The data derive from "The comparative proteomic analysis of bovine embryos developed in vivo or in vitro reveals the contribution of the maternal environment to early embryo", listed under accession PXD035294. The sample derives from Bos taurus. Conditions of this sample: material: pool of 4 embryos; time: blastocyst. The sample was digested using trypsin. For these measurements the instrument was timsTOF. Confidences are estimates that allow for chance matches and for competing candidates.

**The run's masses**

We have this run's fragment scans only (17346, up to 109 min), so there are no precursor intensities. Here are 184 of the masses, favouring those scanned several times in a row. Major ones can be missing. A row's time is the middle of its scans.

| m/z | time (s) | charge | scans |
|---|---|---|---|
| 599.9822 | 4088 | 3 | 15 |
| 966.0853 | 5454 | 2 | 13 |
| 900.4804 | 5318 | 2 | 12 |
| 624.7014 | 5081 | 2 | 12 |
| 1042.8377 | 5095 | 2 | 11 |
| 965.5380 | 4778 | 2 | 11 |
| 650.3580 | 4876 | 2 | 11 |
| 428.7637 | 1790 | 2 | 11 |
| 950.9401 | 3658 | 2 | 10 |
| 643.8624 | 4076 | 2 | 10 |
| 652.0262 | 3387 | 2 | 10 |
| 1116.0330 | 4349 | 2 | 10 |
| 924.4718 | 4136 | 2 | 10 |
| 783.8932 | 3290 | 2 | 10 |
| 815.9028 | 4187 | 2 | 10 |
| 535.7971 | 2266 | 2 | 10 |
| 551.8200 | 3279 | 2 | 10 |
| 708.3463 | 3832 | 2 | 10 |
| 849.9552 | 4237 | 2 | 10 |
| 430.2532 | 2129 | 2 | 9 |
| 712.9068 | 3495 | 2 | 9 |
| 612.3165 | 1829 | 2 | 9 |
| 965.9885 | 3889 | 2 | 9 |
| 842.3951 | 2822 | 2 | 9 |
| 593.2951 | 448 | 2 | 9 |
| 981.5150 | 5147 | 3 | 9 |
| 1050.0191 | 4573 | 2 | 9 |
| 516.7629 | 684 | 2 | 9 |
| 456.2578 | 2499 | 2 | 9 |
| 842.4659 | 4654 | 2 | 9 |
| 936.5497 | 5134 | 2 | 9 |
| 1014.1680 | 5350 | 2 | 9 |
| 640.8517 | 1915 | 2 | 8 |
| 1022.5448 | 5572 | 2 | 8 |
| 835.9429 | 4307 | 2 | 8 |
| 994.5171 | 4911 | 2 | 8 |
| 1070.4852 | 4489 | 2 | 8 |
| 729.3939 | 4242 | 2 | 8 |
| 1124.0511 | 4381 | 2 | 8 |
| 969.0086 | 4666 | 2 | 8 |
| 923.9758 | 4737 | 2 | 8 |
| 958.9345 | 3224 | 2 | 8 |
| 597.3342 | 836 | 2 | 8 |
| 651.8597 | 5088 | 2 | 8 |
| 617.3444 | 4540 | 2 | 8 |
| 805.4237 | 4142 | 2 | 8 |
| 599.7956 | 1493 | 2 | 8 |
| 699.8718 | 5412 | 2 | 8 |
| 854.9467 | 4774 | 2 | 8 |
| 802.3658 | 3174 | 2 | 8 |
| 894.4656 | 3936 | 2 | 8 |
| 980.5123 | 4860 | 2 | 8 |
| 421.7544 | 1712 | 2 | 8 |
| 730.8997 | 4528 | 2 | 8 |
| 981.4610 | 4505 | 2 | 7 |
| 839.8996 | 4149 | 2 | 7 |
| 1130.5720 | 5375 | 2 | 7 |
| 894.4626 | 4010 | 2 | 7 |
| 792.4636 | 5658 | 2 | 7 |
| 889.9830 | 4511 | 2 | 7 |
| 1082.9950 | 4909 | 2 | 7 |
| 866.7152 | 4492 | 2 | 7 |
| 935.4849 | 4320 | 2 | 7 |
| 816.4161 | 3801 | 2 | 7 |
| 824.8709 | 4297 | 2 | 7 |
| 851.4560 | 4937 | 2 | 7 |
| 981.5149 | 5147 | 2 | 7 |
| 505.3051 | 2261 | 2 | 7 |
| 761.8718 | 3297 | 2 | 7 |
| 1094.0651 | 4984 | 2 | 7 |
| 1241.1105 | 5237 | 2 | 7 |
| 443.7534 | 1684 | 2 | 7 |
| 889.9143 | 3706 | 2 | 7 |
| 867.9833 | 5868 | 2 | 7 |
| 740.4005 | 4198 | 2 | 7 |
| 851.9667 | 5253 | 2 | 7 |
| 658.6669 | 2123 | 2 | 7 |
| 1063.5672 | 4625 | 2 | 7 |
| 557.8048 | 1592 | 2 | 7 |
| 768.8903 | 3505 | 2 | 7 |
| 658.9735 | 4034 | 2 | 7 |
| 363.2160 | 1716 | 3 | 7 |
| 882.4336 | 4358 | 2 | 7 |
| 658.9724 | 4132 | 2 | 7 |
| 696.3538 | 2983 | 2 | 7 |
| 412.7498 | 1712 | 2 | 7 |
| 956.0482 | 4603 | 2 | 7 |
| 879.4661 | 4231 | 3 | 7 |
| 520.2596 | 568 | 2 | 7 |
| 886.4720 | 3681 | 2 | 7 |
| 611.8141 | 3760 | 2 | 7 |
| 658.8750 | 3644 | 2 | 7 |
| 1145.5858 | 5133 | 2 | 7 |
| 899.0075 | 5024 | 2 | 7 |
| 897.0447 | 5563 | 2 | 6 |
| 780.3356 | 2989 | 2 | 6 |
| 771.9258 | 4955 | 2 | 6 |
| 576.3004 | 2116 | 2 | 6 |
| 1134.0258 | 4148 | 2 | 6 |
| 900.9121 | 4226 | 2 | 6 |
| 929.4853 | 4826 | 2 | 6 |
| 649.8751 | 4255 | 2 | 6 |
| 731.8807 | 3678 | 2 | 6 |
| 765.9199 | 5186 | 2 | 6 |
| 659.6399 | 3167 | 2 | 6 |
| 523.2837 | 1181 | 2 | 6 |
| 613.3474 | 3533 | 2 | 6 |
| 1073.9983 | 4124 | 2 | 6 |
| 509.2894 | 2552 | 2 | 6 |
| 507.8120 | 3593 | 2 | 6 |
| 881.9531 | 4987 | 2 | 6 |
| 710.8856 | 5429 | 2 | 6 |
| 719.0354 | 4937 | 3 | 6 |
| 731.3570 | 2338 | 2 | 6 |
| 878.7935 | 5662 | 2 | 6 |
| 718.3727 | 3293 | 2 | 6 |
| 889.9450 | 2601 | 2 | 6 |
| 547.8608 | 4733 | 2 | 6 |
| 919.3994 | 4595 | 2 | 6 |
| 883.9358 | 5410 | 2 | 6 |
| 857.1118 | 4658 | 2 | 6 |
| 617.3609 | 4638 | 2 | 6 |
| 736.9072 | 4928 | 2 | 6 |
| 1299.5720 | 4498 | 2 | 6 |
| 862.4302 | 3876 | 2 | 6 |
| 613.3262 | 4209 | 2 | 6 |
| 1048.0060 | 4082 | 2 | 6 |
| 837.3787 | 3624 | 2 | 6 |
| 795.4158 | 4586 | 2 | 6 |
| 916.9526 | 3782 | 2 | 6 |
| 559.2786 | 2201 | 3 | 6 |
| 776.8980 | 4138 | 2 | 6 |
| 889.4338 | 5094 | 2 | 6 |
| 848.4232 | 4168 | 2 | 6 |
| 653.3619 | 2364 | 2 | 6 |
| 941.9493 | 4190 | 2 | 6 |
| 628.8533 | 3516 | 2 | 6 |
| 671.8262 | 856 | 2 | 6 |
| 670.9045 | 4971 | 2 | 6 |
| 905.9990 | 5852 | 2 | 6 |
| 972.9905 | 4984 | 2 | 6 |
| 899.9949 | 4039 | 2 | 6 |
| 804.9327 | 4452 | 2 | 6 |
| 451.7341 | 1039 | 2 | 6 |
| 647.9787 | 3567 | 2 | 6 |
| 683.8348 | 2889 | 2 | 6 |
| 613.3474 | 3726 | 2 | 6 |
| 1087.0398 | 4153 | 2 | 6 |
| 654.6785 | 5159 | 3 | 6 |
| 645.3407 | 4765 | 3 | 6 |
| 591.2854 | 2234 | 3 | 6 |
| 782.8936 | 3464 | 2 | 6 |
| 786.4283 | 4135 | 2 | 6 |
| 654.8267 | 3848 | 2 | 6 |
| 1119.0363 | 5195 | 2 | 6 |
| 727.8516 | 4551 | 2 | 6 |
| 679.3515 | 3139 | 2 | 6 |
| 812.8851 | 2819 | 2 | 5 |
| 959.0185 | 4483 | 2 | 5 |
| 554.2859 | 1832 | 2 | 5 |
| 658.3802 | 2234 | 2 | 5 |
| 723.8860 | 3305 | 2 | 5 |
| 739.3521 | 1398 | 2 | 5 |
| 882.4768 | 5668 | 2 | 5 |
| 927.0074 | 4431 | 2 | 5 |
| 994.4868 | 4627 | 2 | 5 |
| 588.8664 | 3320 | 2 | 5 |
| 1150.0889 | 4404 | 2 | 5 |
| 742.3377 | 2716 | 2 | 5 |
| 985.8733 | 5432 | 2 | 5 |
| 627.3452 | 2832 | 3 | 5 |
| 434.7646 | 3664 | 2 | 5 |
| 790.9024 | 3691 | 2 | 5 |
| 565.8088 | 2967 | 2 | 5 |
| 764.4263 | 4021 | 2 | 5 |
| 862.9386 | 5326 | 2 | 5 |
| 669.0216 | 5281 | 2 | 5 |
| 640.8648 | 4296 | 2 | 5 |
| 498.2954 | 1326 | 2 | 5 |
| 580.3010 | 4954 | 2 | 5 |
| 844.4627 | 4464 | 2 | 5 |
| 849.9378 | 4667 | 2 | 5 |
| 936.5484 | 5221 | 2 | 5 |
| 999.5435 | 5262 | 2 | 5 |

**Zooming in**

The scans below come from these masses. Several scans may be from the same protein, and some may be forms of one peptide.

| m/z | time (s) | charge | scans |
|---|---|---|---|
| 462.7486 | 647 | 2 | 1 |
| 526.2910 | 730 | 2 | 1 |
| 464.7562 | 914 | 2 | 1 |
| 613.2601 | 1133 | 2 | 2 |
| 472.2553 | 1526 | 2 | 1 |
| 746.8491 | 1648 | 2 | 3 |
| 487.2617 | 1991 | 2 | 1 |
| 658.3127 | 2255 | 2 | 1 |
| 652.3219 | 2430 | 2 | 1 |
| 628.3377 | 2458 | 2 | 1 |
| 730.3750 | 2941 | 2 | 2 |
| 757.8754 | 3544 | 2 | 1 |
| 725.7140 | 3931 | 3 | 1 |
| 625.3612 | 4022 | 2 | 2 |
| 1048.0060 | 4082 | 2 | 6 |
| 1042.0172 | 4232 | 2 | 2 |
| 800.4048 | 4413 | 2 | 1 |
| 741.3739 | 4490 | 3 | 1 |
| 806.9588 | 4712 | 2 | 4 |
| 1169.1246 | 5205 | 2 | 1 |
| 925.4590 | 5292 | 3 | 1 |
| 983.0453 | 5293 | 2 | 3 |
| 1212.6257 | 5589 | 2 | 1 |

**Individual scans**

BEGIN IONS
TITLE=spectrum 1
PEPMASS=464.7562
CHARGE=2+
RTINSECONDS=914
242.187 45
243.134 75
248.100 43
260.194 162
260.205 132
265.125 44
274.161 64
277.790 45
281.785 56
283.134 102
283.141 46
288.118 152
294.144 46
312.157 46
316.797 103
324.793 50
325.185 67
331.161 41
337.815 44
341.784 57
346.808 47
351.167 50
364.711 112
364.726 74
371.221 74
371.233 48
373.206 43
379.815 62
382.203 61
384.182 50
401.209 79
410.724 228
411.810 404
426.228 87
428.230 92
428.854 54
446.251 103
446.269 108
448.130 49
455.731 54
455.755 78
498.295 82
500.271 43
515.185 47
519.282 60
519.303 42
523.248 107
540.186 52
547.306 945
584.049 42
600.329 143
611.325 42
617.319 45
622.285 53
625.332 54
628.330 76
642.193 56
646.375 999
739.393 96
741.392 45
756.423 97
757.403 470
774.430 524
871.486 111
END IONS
Shortlist:
  GPQVTGELK - 99%
Protein: AHNAK nucleoprotein (AHNAK, A0A3Q1NE82)
Peak identities:
242.19: y2-H2O
243.13: int. EL
260.19: y2
265.13: b3-H2O
274.16: y5²⁺
283.14: b3
288.12: int. TGE
325.19: int. PQV
371.23: y3-H2O
382.20: b4
446.27: y4
455.76: precursor-H2O²⁺
523.25: b6-NH3
547.31: y5
646.38: y6
756.42: y7-H2O
757.40: y7-NH3
774.43: y7
871.49: y8

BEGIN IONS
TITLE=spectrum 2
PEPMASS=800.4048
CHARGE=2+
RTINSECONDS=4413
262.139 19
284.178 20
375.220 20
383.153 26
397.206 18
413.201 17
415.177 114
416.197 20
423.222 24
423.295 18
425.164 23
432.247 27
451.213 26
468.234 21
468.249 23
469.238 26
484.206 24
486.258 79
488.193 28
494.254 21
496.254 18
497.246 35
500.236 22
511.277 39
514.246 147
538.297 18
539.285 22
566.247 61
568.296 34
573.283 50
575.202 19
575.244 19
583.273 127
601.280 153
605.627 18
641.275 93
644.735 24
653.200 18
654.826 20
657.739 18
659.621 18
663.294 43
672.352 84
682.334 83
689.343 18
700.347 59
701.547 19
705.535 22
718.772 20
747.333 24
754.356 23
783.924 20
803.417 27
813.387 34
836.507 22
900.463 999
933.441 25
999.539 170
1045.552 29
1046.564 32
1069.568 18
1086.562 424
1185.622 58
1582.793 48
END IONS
Shortlist:
  GEIDVSVPELEGDLK - 99%
Protein: AHNAK nucleoprotein (AHNAK, A0A3Q1NE82)
Peak identities:
375.22: y3
413.20: int. SVPE
415.18: b4
432.25: y4
514.25: b5
573.28: a6
583.27: b6-H2O
601.28: b6
641.28: int. PELEGD
672.35: a7
682.33: b7-H2O
700.35: b7
803.42: y7
900.46: y8
999.54: y9
1086.56: y10
1185.62: y11

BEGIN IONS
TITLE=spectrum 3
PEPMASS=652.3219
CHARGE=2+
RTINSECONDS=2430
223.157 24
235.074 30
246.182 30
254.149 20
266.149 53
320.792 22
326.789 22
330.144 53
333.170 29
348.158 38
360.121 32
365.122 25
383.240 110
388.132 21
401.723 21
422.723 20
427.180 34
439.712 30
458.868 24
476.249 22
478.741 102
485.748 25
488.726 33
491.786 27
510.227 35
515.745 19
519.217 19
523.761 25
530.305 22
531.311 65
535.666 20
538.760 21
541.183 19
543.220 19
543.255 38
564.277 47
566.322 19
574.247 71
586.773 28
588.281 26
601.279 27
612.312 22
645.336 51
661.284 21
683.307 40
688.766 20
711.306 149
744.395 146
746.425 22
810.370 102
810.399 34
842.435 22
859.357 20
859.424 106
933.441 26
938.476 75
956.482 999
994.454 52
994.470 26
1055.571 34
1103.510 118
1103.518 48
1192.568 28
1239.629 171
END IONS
Shortlist:
  LSM[+15.9949]PDVDFHVK - 99%
Protein: AHNAK nucleoprotein (AHNAK, A0A3Q1NE82)
Peak identities:
235.07: int. SM[+15.9949]
246.18: y2
330.14: b3-H2O
348.16: b3
360.12: int. M[+15.9949]PD
383.24: y3
427.18: int. PDVD
478.74: y8²⁺
530.31: y4
543.26: y9-H2O²⁺
574.25: int. PDVDF
586.77: y10-H2O²⁺
645.34: y5
711.31: int. PDVDFH
744.40: y6
859.42: y7
938.48: y8-H2O
956.48: y8
994.45: b9-CH4SO
1103.52: y9

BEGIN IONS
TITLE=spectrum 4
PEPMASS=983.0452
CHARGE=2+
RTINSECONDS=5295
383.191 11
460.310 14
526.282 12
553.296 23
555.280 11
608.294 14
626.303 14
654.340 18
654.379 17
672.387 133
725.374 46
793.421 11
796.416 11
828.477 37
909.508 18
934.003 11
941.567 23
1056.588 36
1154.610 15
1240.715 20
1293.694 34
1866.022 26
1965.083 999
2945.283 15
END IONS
Shortlist:
  VPGIDATAALDIGVPDVTLK - 99%
Protein: AHNAK nucleoprotein (AHNAK, A0A3Q1NE82)
Peak identities:
383.19: int. PGID
460.31: y4
526.28: int. PDVTL
553.30: b6
654.34: b7
654.38: y6-H2O
672.39: y6
725.37: b8
796.42: b9
828.48: y8
909.51: b10
941.57: y9
1056.59: y10
1240.72: y12
1293.69: b14
1866.02: y19
1965.08: precursor

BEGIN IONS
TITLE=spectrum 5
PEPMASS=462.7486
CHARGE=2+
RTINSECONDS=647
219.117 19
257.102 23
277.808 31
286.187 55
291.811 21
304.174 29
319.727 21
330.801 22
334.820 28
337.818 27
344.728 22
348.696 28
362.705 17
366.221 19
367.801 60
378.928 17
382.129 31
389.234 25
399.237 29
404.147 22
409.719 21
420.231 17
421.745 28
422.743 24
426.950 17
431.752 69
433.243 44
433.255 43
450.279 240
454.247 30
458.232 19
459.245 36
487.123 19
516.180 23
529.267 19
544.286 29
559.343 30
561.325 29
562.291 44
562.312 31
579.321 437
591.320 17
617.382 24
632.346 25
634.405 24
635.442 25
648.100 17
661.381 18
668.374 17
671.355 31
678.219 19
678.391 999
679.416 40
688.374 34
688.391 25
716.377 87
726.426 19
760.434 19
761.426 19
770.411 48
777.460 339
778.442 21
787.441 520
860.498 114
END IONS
Shortlist:
  M[+15.9949]VVEFKR - 95%
Protein: Zona pellucida sperm-binding protein 2 (ZP2, Q9BH10)
Peak identities:
219.12: a2
286.19: y2-NH3
389.23: y6²⁺
433.26: y3-NH3
450.28: y3
562.29: y4-NH3
579.32: y4
678.39: y5
760.43: y6-NH3
777.46: y6

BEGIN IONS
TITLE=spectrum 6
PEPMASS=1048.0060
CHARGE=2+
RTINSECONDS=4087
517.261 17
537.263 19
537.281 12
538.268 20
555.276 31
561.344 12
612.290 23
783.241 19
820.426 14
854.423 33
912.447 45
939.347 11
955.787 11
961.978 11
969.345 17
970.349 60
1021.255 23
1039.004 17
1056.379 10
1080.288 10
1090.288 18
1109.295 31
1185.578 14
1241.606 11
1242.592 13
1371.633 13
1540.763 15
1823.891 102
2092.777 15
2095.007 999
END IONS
Shortlist:
  GDVPSVGLEGPDVDLQGPESK - 90%
Protein: AHNAK nucleoprotein (AHNAK, A0A3Q1NE82)
Peak identities:
517.26: y5
537.26: b6-H2O
555.28: b6
612.29: b7
820.43: y16²⁺
854.42: b9
912.45: y18²⁺
961.98: y19²⁺
1039.00: precursor-H2O²⁺
1241.61: y12
1540.76: y15
1823.89: y18
2095.01: precursor

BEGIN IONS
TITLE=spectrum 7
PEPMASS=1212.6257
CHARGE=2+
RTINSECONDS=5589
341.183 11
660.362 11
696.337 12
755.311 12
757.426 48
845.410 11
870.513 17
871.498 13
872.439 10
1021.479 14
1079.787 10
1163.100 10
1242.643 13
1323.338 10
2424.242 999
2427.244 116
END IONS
Shortlist:
  VIYENEIHALWADLPPSTISR - 90%
Protein: Zona pellucida sperm-binding protein 2 (ZP2, Q9BH10)
Peak identities:
660.36: y6
757.43: y7
870.51: y8
1163.10: y20²⁺
1242.64: y11

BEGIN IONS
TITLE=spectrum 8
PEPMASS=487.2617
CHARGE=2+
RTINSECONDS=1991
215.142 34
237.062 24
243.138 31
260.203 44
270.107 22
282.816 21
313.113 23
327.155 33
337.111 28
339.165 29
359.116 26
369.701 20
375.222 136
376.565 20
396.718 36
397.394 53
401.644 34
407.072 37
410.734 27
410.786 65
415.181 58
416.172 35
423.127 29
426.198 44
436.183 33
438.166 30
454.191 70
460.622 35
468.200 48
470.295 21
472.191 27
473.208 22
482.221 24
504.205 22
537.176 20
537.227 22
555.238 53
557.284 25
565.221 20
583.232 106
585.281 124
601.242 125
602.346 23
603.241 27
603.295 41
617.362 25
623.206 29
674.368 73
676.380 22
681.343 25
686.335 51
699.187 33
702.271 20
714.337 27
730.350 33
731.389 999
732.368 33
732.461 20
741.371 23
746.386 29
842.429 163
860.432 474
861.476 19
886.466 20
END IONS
Shortlist:
  LEGGELDLK - 99%
Protein: AHNAK nucleoprotein (AHNAK, A0A3Q1NE82)
Peak identities:
339.17: b4-H2O
375.22: y3
415.18: int. GELD
470.30: y4-H2O
674.37: y6
731.39: y7
842.43: y8-H2O
860.43: y8

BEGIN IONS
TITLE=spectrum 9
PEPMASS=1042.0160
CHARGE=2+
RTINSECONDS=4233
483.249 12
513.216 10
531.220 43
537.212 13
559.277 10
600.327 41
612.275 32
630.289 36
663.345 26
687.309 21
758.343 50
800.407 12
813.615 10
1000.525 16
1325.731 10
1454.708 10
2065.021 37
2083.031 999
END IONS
Shortlist:
  C[+57.0215]PSVSVGAPDLSLEAPEGGIK - 90%
Protein: AHNAK nucleoprotein (AHNAK, A0A3Q1NE82)
Peak identities:
513.22: b5-H2O
531.22: b5
600.33: y6
612.28: b6-H2O
630.29: b6
663.35: y13²⁺
687.31: b7
758.34: b8
800.41: y8
1000.53: y10
2083.03: precursor

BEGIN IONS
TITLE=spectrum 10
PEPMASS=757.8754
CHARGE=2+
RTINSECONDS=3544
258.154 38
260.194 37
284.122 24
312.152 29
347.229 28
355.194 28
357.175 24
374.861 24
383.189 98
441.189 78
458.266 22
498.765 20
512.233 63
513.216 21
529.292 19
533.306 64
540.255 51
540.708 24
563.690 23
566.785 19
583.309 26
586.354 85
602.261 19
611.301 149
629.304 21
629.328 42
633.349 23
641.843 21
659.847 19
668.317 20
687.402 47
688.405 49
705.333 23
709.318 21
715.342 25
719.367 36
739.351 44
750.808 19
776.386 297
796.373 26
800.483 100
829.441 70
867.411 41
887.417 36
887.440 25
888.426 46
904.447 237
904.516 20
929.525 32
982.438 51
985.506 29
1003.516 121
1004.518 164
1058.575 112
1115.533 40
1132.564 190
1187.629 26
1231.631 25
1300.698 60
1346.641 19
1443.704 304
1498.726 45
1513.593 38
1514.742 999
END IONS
Shortlist:
  APDVEVQGADWSLK - 99%
Protein: AHNAK nucleoprotein (AHNAK, A0A3Q1NE82)
Peak identities:
260.19: y2
284.12: b3
312.15: int. PDV
347.23: y3
355.19: a4
357.18: int. EVQ
383.19: b4
512.23: b5
533.31: y4
566.79: y10²⁺
611.30: b6
668.32: int. PDVEVQ
719.37: y6
739.35: b7
776.39: y7
796.37: b8
867.41: b9
887.42: y8-NH3
904.45: y8
982.44: b10
985.51: y9-H2O
1003.52: y9
1115.53: y10-NH3
1132.56: y10
1231.63: y11
1346.64: y12
1443.70: y13
1514.74: precursor
Further peaks fit a co-eluting peptide: TILEEEITPTIQK [z=2] - y5 586.35, y6 687.40, b6 715.34, y7 800.48, y8 929.53, y11 1300.70

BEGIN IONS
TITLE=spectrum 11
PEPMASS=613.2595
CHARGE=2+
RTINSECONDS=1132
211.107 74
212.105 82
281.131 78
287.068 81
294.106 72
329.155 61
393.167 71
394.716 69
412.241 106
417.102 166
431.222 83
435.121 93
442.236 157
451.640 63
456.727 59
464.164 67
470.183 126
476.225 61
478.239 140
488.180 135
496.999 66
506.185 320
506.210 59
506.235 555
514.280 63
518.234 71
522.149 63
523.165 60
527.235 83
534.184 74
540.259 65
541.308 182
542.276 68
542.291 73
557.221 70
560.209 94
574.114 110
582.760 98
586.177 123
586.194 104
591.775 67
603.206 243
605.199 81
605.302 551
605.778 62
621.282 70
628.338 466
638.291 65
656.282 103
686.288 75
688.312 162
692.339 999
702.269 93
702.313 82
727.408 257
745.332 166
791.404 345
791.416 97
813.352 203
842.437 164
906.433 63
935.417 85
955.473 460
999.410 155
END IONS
Shortlist:
  GDM[+15.9949]DVSVPSM[+15.9949]R - 99%
Protein: AHNAK nucleoprotein (AHNAK, A0A3Q1NE82)
Peak identities:
417.10: b4-H2O
435.12: b4
442.24: y4-CH4SO
470.18: b5-CH4SO
506.24: y4
518.23: y9-H2O²⁺
527.24: y9²⁺
534.18: b5
541.31: y5-CH4SO
557.22: b6-CH4SO
603.21: b6-H2O
605.30: y5
628.34: y6-CH4SO
656.28: b7-CH4SO
692.34: y6
702.27: b7-H2O
727.41: y7-CH4SO
791.40: y7
842.44: y8-CH4SO
906.43: y8

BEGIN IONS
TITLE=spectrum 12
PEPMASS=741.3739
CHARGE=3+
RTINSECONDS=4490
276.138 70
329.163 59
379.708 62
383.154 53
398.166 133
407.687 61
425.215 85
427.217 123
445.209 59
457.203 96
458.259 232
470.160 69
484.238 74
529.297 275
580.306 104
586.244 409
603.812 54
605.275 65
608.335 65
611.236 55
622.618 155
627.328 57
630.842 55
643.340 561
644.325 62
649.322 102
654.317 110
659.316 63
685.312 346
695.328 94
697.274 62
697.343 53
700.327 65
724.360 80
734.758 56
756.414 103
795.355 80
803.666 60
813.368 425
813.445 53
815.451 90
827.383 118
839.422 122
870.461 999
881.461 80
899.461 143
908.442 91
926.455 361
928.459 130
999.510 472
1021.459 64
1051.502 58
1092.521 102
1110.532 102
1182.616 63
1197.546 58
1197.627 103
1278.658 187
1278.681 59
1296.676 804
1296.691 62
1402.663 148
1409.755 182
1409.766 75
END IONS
Shortlist:
  VDGGGAEVQLPSLEGGLNAPDVK - 99%
Protein: AHNAK nucleoprotein (AHNAK, A0A3Q1NE82)
Peak identities:
398.17: int. NAPD
427.22: y9-NH3²⁺
457.20: b6
458.26: y4
484.24: int. PSLEG
529.30: y5
586.24: b7
643.34: y6
685.31: b8
756.41: y7
795.36: b9-H2O
813.37: b9
813.45: y8
870.46: y9
908.44: b10-H2O
926.46: b10
999.51: y10
1092.52: b12-H2O
1110.53: b12
1278.66: y13-H2O
1296.68: y13
1409.77: y14

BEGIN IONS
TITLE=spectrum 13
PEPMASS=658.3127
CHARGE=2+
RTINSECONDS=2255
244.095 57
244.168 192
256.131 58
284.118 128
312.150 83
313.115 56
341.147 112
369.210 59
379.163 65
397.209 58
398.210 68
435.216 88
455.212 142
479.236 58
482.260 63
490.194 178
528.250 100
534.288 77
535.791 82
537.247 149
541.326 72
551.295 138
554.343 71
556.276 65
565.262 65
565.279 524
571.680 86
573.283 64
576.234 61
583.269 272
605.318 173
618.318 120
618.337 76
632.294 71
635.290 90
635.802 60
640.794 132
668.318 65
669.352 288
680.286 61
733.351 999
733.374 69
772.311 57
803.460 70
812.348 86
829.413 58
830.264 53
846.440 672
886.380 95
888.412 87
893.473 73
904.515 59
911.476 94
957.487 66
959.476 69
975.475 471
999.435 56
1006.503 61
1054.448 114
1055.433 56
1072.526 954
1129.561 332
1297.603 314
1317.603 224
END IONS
Shortlist:
  GEGPELDM[+15.9949]NLPK - 99%
Protein: AHNAK nucleoprotein (AHNAK, A0A3Q1NE82)
Peak identities:
244.10: b3
244.17: y2
341.15: b4
397.21: int. GPEL
455.21: int. PELD
479.24: y8-H2O²⁺
490.19: int. LDM[+15.9949]N
528.25: y9-NH3²⁺
556.28: y10-H2O²⁺
565.26: b6-H2O
565.28: y10²⁺
583.27: b6
618.34: y5
680.29: b7-H2O
733.35: y6
829.41: y7-NH3
846.44: y7
957.49: y8-H2O
975.48: y8
1054.45: b10-H2O
1055.43: b10-NH3
1072.53: y9
1129.56: y10

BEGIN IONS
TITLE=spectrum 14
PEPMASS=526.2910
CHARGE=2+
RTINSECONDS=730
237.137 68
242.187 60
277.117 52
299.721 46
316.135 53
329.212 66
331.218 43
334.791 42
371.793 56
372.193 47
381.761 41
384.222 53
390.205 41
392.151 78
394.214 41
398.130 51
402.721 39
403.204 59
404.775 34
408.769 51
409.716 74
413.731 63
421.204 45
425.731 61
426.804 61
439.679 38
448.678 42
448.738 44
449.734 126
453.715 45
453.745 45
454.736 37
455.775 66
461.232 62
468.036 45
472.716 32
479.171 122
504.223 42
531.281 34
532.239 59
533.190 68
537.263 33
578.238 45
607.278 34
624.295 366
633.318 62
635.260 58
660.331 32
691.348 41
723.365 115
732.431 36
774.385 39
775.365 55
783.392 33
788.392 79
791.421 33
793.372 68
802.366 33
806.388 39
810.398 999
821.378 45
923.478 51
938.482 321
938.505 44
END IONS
Shortlist:
  LKSVSFENK - 99%
Protein: Zona pellucida sperm-binding protein 2 (ZP2, Q9BH10)
Peak identities:
242.19: b2
277.12: int. FE
329.21: b3
372.19: y3-H2O
390.21: y3
421.20: int. SVSF
461.23: y8-NH3²⁺
537.26: y4
607.28: y5-NH3
624.30: y5
723.37: y6
791.42: b7
793.37: y7-NH3
810.40: y7
938.51: y8

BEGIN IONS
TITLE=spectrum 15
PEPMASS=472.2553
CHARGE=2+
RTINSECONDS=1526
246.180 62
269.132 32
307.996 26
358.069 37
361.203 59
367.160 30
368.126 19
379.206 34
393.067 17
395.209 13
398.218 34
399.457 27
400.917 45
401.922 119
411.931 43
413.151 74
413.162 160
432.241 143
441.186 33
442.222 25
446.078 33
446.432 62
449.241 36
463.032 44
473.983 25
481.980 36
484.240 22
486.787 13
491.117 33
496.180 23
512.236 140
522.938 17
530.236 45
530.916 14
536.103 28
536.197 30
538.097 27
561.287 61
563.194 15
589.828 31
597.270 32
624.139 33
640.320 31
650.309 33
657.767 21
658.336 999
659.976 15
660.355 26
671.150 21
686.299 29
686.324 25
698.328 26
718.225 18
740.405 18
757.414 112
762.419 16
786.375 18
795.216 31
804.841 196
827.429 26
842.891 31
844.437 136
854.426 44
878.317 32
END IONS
Shortlist:
  VSVPEADVK - 99%
Protein: AHNAK nucleoprotein (AHNAK, A0A3Q1NE82)
Peak identities:
246.18: y2
361.20: y3
379.21: y7²⁺
413.16: int. PEAD
432.24: y4
512.24: int. PEADV
561.29: y5
640.32: y6-H2O
658.34: y6
698.33: b7
757.41: y7
827.43: y8-NH3
844.44: y8

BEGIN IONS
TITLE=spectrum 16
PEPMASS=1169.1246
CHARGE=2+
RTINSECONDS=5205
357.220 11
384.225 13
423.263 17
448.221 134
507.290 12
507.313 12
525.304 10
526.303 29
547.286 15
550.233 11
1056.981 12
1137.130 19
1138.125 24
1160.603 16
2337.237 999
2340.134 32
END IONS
Shortlist:
  GPTVGLPGISVQGLEGSLQVPGM[+15.9949]K - 60%
Protein: AHNAK nucleoprotein (AHNAK, A0A3Q1NE82), if the peptide is right
Peak identities:
384.23: y4-CH4SO
448.22: y4
507.29: b6-H2O
525.30: b6
547.29: y5
1137.13: precursor-CH4SO²⁺
1160.60: precursor-NH3²⁺
2337.24: precursor

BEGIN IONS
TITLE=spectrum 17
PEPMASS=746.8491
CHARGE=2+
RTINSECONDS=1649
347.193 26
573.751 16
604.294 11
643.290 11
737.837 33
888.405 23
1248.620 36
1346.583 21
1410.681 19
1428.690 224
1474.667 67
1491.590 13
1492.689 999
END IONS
Shortlist:
  EDIERM[+15.9949]VQEAEK - 90%
Protein: Heat shock cognate 71 kDa protein (HSPA8, P19120)
Peak identities:
347.19: y3
573.75: b9²⁺
604.29: y5
737.84: precursor-H2O²⁺
1248.62: y10
1346.58: b11
1492.69: precursor

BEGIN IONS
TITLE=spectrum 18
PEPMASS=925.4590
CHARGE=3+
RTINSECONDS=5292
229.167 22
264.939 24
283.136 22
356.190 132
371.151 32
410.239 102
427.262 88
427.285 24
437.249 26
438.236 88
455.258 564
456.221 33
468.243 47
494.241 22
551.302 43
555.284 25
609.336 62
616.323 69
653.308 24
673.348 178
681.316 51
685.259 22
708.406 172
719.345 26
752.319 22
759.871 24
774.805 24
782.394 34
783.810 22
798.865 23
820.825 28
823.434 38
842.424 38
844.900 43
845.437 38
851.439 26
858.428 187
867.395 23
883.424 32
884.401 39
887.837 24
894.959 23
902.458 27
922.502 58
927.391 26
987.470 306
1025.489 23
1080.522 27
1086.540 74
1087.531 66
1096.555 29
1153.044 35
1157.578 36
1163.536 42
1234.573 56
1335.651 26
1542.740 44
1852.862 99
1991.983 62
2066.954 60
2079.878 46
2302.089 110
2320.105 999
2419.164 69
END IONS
Shortlist:
  GGIQVPGVDVSSFLGGM[+15.9949]AVEGQGPSLDGK - 99%
Protein: AHNAK nucleoprotein (AHNAK, A0A3Q1NE82)
Peak identities:
356.19: b4
427.26: a5
437.25: b5-H2O
438.24: b5-NH3
455.26: b5
468.24: int. PGVDV
494.24: y10²⁺
609.34: b7
616.32: y6
673.35: y7
681.32: y14²⁺
708.41: b8
823.43: b9
858.43: y9
883.42: y18²⁺
922.50: b10
987.47: y10
1025.49: y21-NH3²⁺
1086.54: y11
1096.56: b12
1157.58: y12
1852.86: y19
2066.95: y21
2302.09: y24-H2O
2320.11: y24
2419.16: y25

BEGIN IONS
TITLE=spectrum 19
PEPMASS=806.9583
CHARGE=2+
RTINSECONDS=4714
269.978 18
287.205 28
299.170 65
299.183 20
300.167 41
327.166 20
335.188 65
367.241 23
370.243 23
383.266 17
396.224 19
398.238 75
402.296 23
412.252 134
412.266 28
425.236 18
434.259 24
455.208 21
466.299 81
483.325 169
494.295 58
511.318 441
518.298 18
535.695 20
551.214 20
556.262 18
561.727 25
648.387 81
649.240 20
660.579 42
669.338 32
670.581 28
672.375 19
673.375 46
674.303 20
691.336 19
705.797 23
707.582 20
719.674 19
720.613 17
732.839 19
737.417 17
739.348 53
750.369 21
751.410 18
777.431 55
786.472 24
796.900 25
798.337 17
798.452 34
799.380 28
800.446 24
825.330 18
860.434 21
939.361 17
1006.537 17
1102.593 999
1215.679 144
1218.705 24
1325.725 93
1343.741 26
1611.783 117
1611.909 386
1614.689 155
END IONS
Shortlist:
  VGIQLPEVELTVSTK - 99%
Protein: AHNAK nucleoprotein (AHNAK, A0A3Q1NE82)
Peak identities:
299.17: int. GIQ
335.19: y3
370.24: a4
398.24: b4
412.25: int. GIQL
434.26: y4
455.21: int. PEVE
483.33: a5
494.30: b5-NH3
511.32: b5
648.39: y6
669.34: int. PEVELT
672.38: y12²⁺
737.42: b7
777.43: y7
798.45: precursor-NH3²⁺
1102.59: y10
1215.68: y11
1325.73: y12-H2O
1343.74: y12

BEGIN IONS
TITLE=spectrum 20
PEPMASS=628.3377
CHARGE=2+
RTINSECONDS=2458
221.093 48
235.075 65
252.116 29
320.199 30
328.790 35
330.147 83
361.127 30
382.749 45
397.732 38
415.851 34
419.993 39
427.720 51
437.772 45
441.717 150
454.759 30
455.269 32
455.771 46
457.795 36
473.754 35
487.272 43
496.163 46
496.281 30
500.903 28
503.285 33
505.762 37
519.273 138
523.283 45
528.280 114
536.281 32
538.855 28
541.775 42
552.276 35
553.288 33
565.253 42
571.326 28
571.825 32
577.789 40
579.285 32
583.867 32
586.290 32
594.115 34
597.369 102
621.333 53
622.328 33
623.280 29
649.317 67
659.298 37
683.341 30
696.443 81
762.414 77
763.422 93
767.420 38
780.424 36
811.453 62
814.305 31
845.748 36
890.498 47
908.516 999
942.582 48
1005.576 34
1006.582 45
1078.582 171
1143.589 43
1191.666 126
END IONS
Shortlist:
  ISM[+15.9949]PDVSLHLK - 99%
Protein: AHNAK nucleoprotein (AHNAK, A0A3Q1NE82)
Peak identities:
235.08: int. SM[+15.9949]
330.15: b3-H2O
454.76: y8²⁺
496.28: y9-CH4SO²⁺
519.27: y9-H2O²⁺
528.28: y9²⁺
597.37: y5
659.30: b6
696.44: y6
811.45: y7
890.50: y8-H2O
908.52: y8
1078.58: y10-CH4SO

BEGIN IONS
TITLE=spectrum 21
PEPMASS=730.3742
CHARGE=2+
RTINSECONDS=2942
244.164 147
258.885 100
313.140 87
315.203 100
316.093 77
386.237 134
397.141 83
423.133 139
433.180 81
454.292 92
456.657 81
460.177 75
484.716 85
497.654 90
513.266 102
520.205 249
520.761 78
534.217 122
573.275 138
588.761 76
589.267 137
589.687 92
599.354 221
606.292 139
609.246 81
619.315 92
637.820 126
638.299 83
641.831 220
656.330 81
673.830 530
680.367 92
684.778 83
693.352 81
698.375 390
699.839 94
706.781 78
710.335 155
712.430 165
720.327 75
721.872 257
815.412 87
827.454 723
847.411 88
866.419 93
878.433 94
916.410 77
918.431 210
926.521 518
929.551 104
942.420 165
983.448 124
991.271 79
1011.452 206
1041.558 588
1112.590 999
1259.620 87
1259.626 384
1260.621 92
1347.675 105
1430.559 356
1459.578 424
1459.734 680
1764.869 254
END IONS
Shortlist:
  ISM[+15.9949]ADVDLNVAAPK - 99%
Protein: AHNAK nucleoprotein (AHNAK, A0A3Q1NE82)
Peak identities:
244.16: y2
315.20: y3
386.24: y4
534.22: b5
599.35: y6
641.83: y13-CH4SO²⁺
673.83: y13²⁺
698.38: precursor-CH4SO²⁺
712.43: y7
721.87: precursor-NH3²⁺
827.45: y8
926.52: y9
1041.56: y10
1112.59: y11
1259.63: y12
1260.62: y12 M+1
1459.73: precursor

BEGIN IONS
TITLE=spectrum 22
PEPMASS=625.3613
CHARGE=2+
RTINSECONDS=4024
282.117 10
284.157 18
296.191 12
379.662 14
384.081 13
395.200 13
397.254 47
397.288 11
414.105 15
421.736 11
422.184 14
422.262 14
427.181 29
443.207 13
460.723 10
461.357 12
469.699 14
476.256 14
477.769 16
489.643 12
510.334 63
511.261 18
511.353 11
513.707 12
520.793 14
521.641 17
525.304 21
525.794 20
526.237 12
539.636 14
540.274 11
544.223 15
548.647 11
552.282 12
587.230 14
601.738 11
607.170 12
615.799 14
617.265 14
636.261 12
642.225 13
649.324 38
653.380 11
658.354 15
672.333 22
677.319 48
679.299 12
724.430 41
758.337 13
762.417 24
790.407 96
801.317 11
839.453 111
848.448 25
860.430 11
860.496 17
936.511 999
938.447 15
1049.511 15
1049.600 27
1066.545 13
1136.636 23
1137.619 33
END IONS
Shortlist:
  ISIPDVDLHLK - 99%
Protein: AHNAK nucleoprotein (AHNAK, A0A3Q1NE82)
Peak identities:
296.19: b3-H2O
397.25: y3
427.18: int. PDVD
510.33: y4
525.30: y9²⁺
677.32: int. PDVDLH
724.43: y6
839.45: y7
936.51: y8
1049.60: y9
1136.64: y10

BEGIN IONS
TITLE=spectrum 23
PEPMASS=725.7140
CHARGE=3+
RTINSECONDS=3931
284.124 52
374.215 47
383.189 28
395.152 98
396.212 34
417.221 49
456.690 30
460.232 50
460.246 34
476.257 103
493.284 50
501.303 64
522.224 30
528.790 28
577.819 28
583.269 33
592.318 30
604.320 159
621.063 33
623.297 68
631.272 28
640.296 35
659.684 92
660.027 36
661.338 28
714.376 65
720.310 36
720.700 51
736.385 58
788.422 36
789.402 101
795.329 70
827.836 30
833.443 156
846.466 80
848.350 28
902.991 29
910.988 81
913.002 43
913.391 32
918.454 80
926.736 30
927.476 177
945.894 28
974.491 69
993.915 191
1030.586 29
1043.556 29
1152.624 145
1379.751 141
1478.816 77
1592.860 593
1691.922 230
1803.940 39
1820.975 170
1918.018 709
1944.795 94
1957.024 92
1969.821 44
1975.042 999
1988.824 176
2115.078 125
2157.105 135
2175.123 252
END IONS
Shortlist:
  AEGPEVNVNLPKPDVDISGPK - 99%
Protein: AHNAK nucleoprotein (AHNAK, A0A3Q1NE82)
Peak identities:
284.12: int. EGP
383.19: int. GPEV
501.30: y5
583.27: b6
788.42: y15-NH3²⁺
846.47: y16²⁺
910.99: y17²⁺
927.48: y9
1152.62: y11
1379.75: y13
1478.82: y14
1592.86: y15
1691.92: y16
1803.94: y17-NH3
1820.98: y17
1918.02: y18
1957.02: y19-H2O
1975.04: y19
2175.12: precursor

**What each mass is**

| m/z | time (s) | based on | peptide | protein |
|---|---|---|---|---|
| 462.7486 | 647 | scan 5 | M[+15.9949]VVEFKR | ZP2 |
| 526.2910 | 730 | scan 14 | LKSVSFENK | ZP2 |
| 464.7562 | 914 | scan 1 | GPQVTGELK | AHNAK |
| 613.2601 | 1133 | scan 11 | GDM[+15.9949]DVSVPSM[+15.9949]R | AHNAK |
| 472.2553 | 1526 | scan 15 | VSVPEADVK | AHNAK |
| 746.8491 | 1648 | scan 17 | EDIERM[+15.9949]VQEAEK | HSPA8 |
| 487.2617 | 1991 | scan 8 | LEGGELDLK | AHNAK |
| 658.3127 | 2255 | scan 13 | GEGPELDM[+15.9949]NLPK | AHNAK |
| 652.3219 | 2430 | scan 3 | LSM[+15.9949]PDVDFHVK | AHNAK |
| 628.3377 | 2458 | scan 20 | ISM[+15.9949]PDVSLHLK | AHNAK |
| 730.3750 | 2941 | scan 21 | ISM[+15.9949]ADVDLNVAAPK | AHNAK |
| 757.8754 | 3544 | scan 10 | APDVEVQGADWSLK | AHNAK |
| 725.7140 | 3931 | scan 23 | AEGPEVNVNLPKPDVDISGPK | AHNAK |
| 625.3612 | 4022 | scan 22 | ISIPDVDLHLK | AHNAK |
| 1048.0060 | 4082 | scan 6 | GDVPSVGLEGPDVDLQGPESK | AHNAK |
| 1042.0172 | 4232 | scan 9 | C[+57.0215]PSVSVGAPDLSLEAPEGGIK | AHNAK |
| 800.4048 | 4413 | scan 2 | GEIDVSVPELEGDLK | AHNAK |
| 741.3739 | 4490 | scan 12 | VDGGGAEVQLPSLEGGLNAPDVK | AHNAK |
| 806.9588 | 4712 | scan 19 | VGIQLPEVELTVSTK | AHNAK |
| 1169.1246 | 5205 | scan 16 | GPTVGLPGISVQGLEGSLQVPGM[+15.9949]K (uncertain) | AHNAK, if the peptide is right |
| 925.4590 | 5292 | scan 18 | GGIQVPGVDVSSFLGGM[+15.9949]AVEGQGPSLDGK | AHNAK |
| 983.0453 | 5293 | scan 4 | VPGIDATAALDIGVPDVTLK | AHNAK |
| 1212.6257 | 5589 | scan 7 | VIYENEIHALWADLPPSTISR | ZP2 |

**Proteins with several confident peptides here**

- Scans 1, 2, 3, 4, 6, 8, 9, 10, 11, 12, 13, 15, 18, 19, 20, 21, 22 and 23: 18 peptides of AHNAK nucleoprotein (AHNAK, A0A3Q1NE82). These scans cover residues 273-301, 571-584, 600-608, 699-709, 766-786, 820-830, 1015-1026, 1114-1127, 1709-1719, 2055-2069, 4679-4687, 4954-4974, 4992-5014, 5055-5065, 5089-5108, 5124-5144, 5168-5176 and 5624-5638 of its 5640 residues. Scan 16 may belong here too.
- Scans 5, 7 and 14: 3 peptides of Zona pellucida sperm-binding protein 2 (ZP2, Q9BH10). These scans cover residues 56-62, 279-287 and 430-450 of its 713 residues.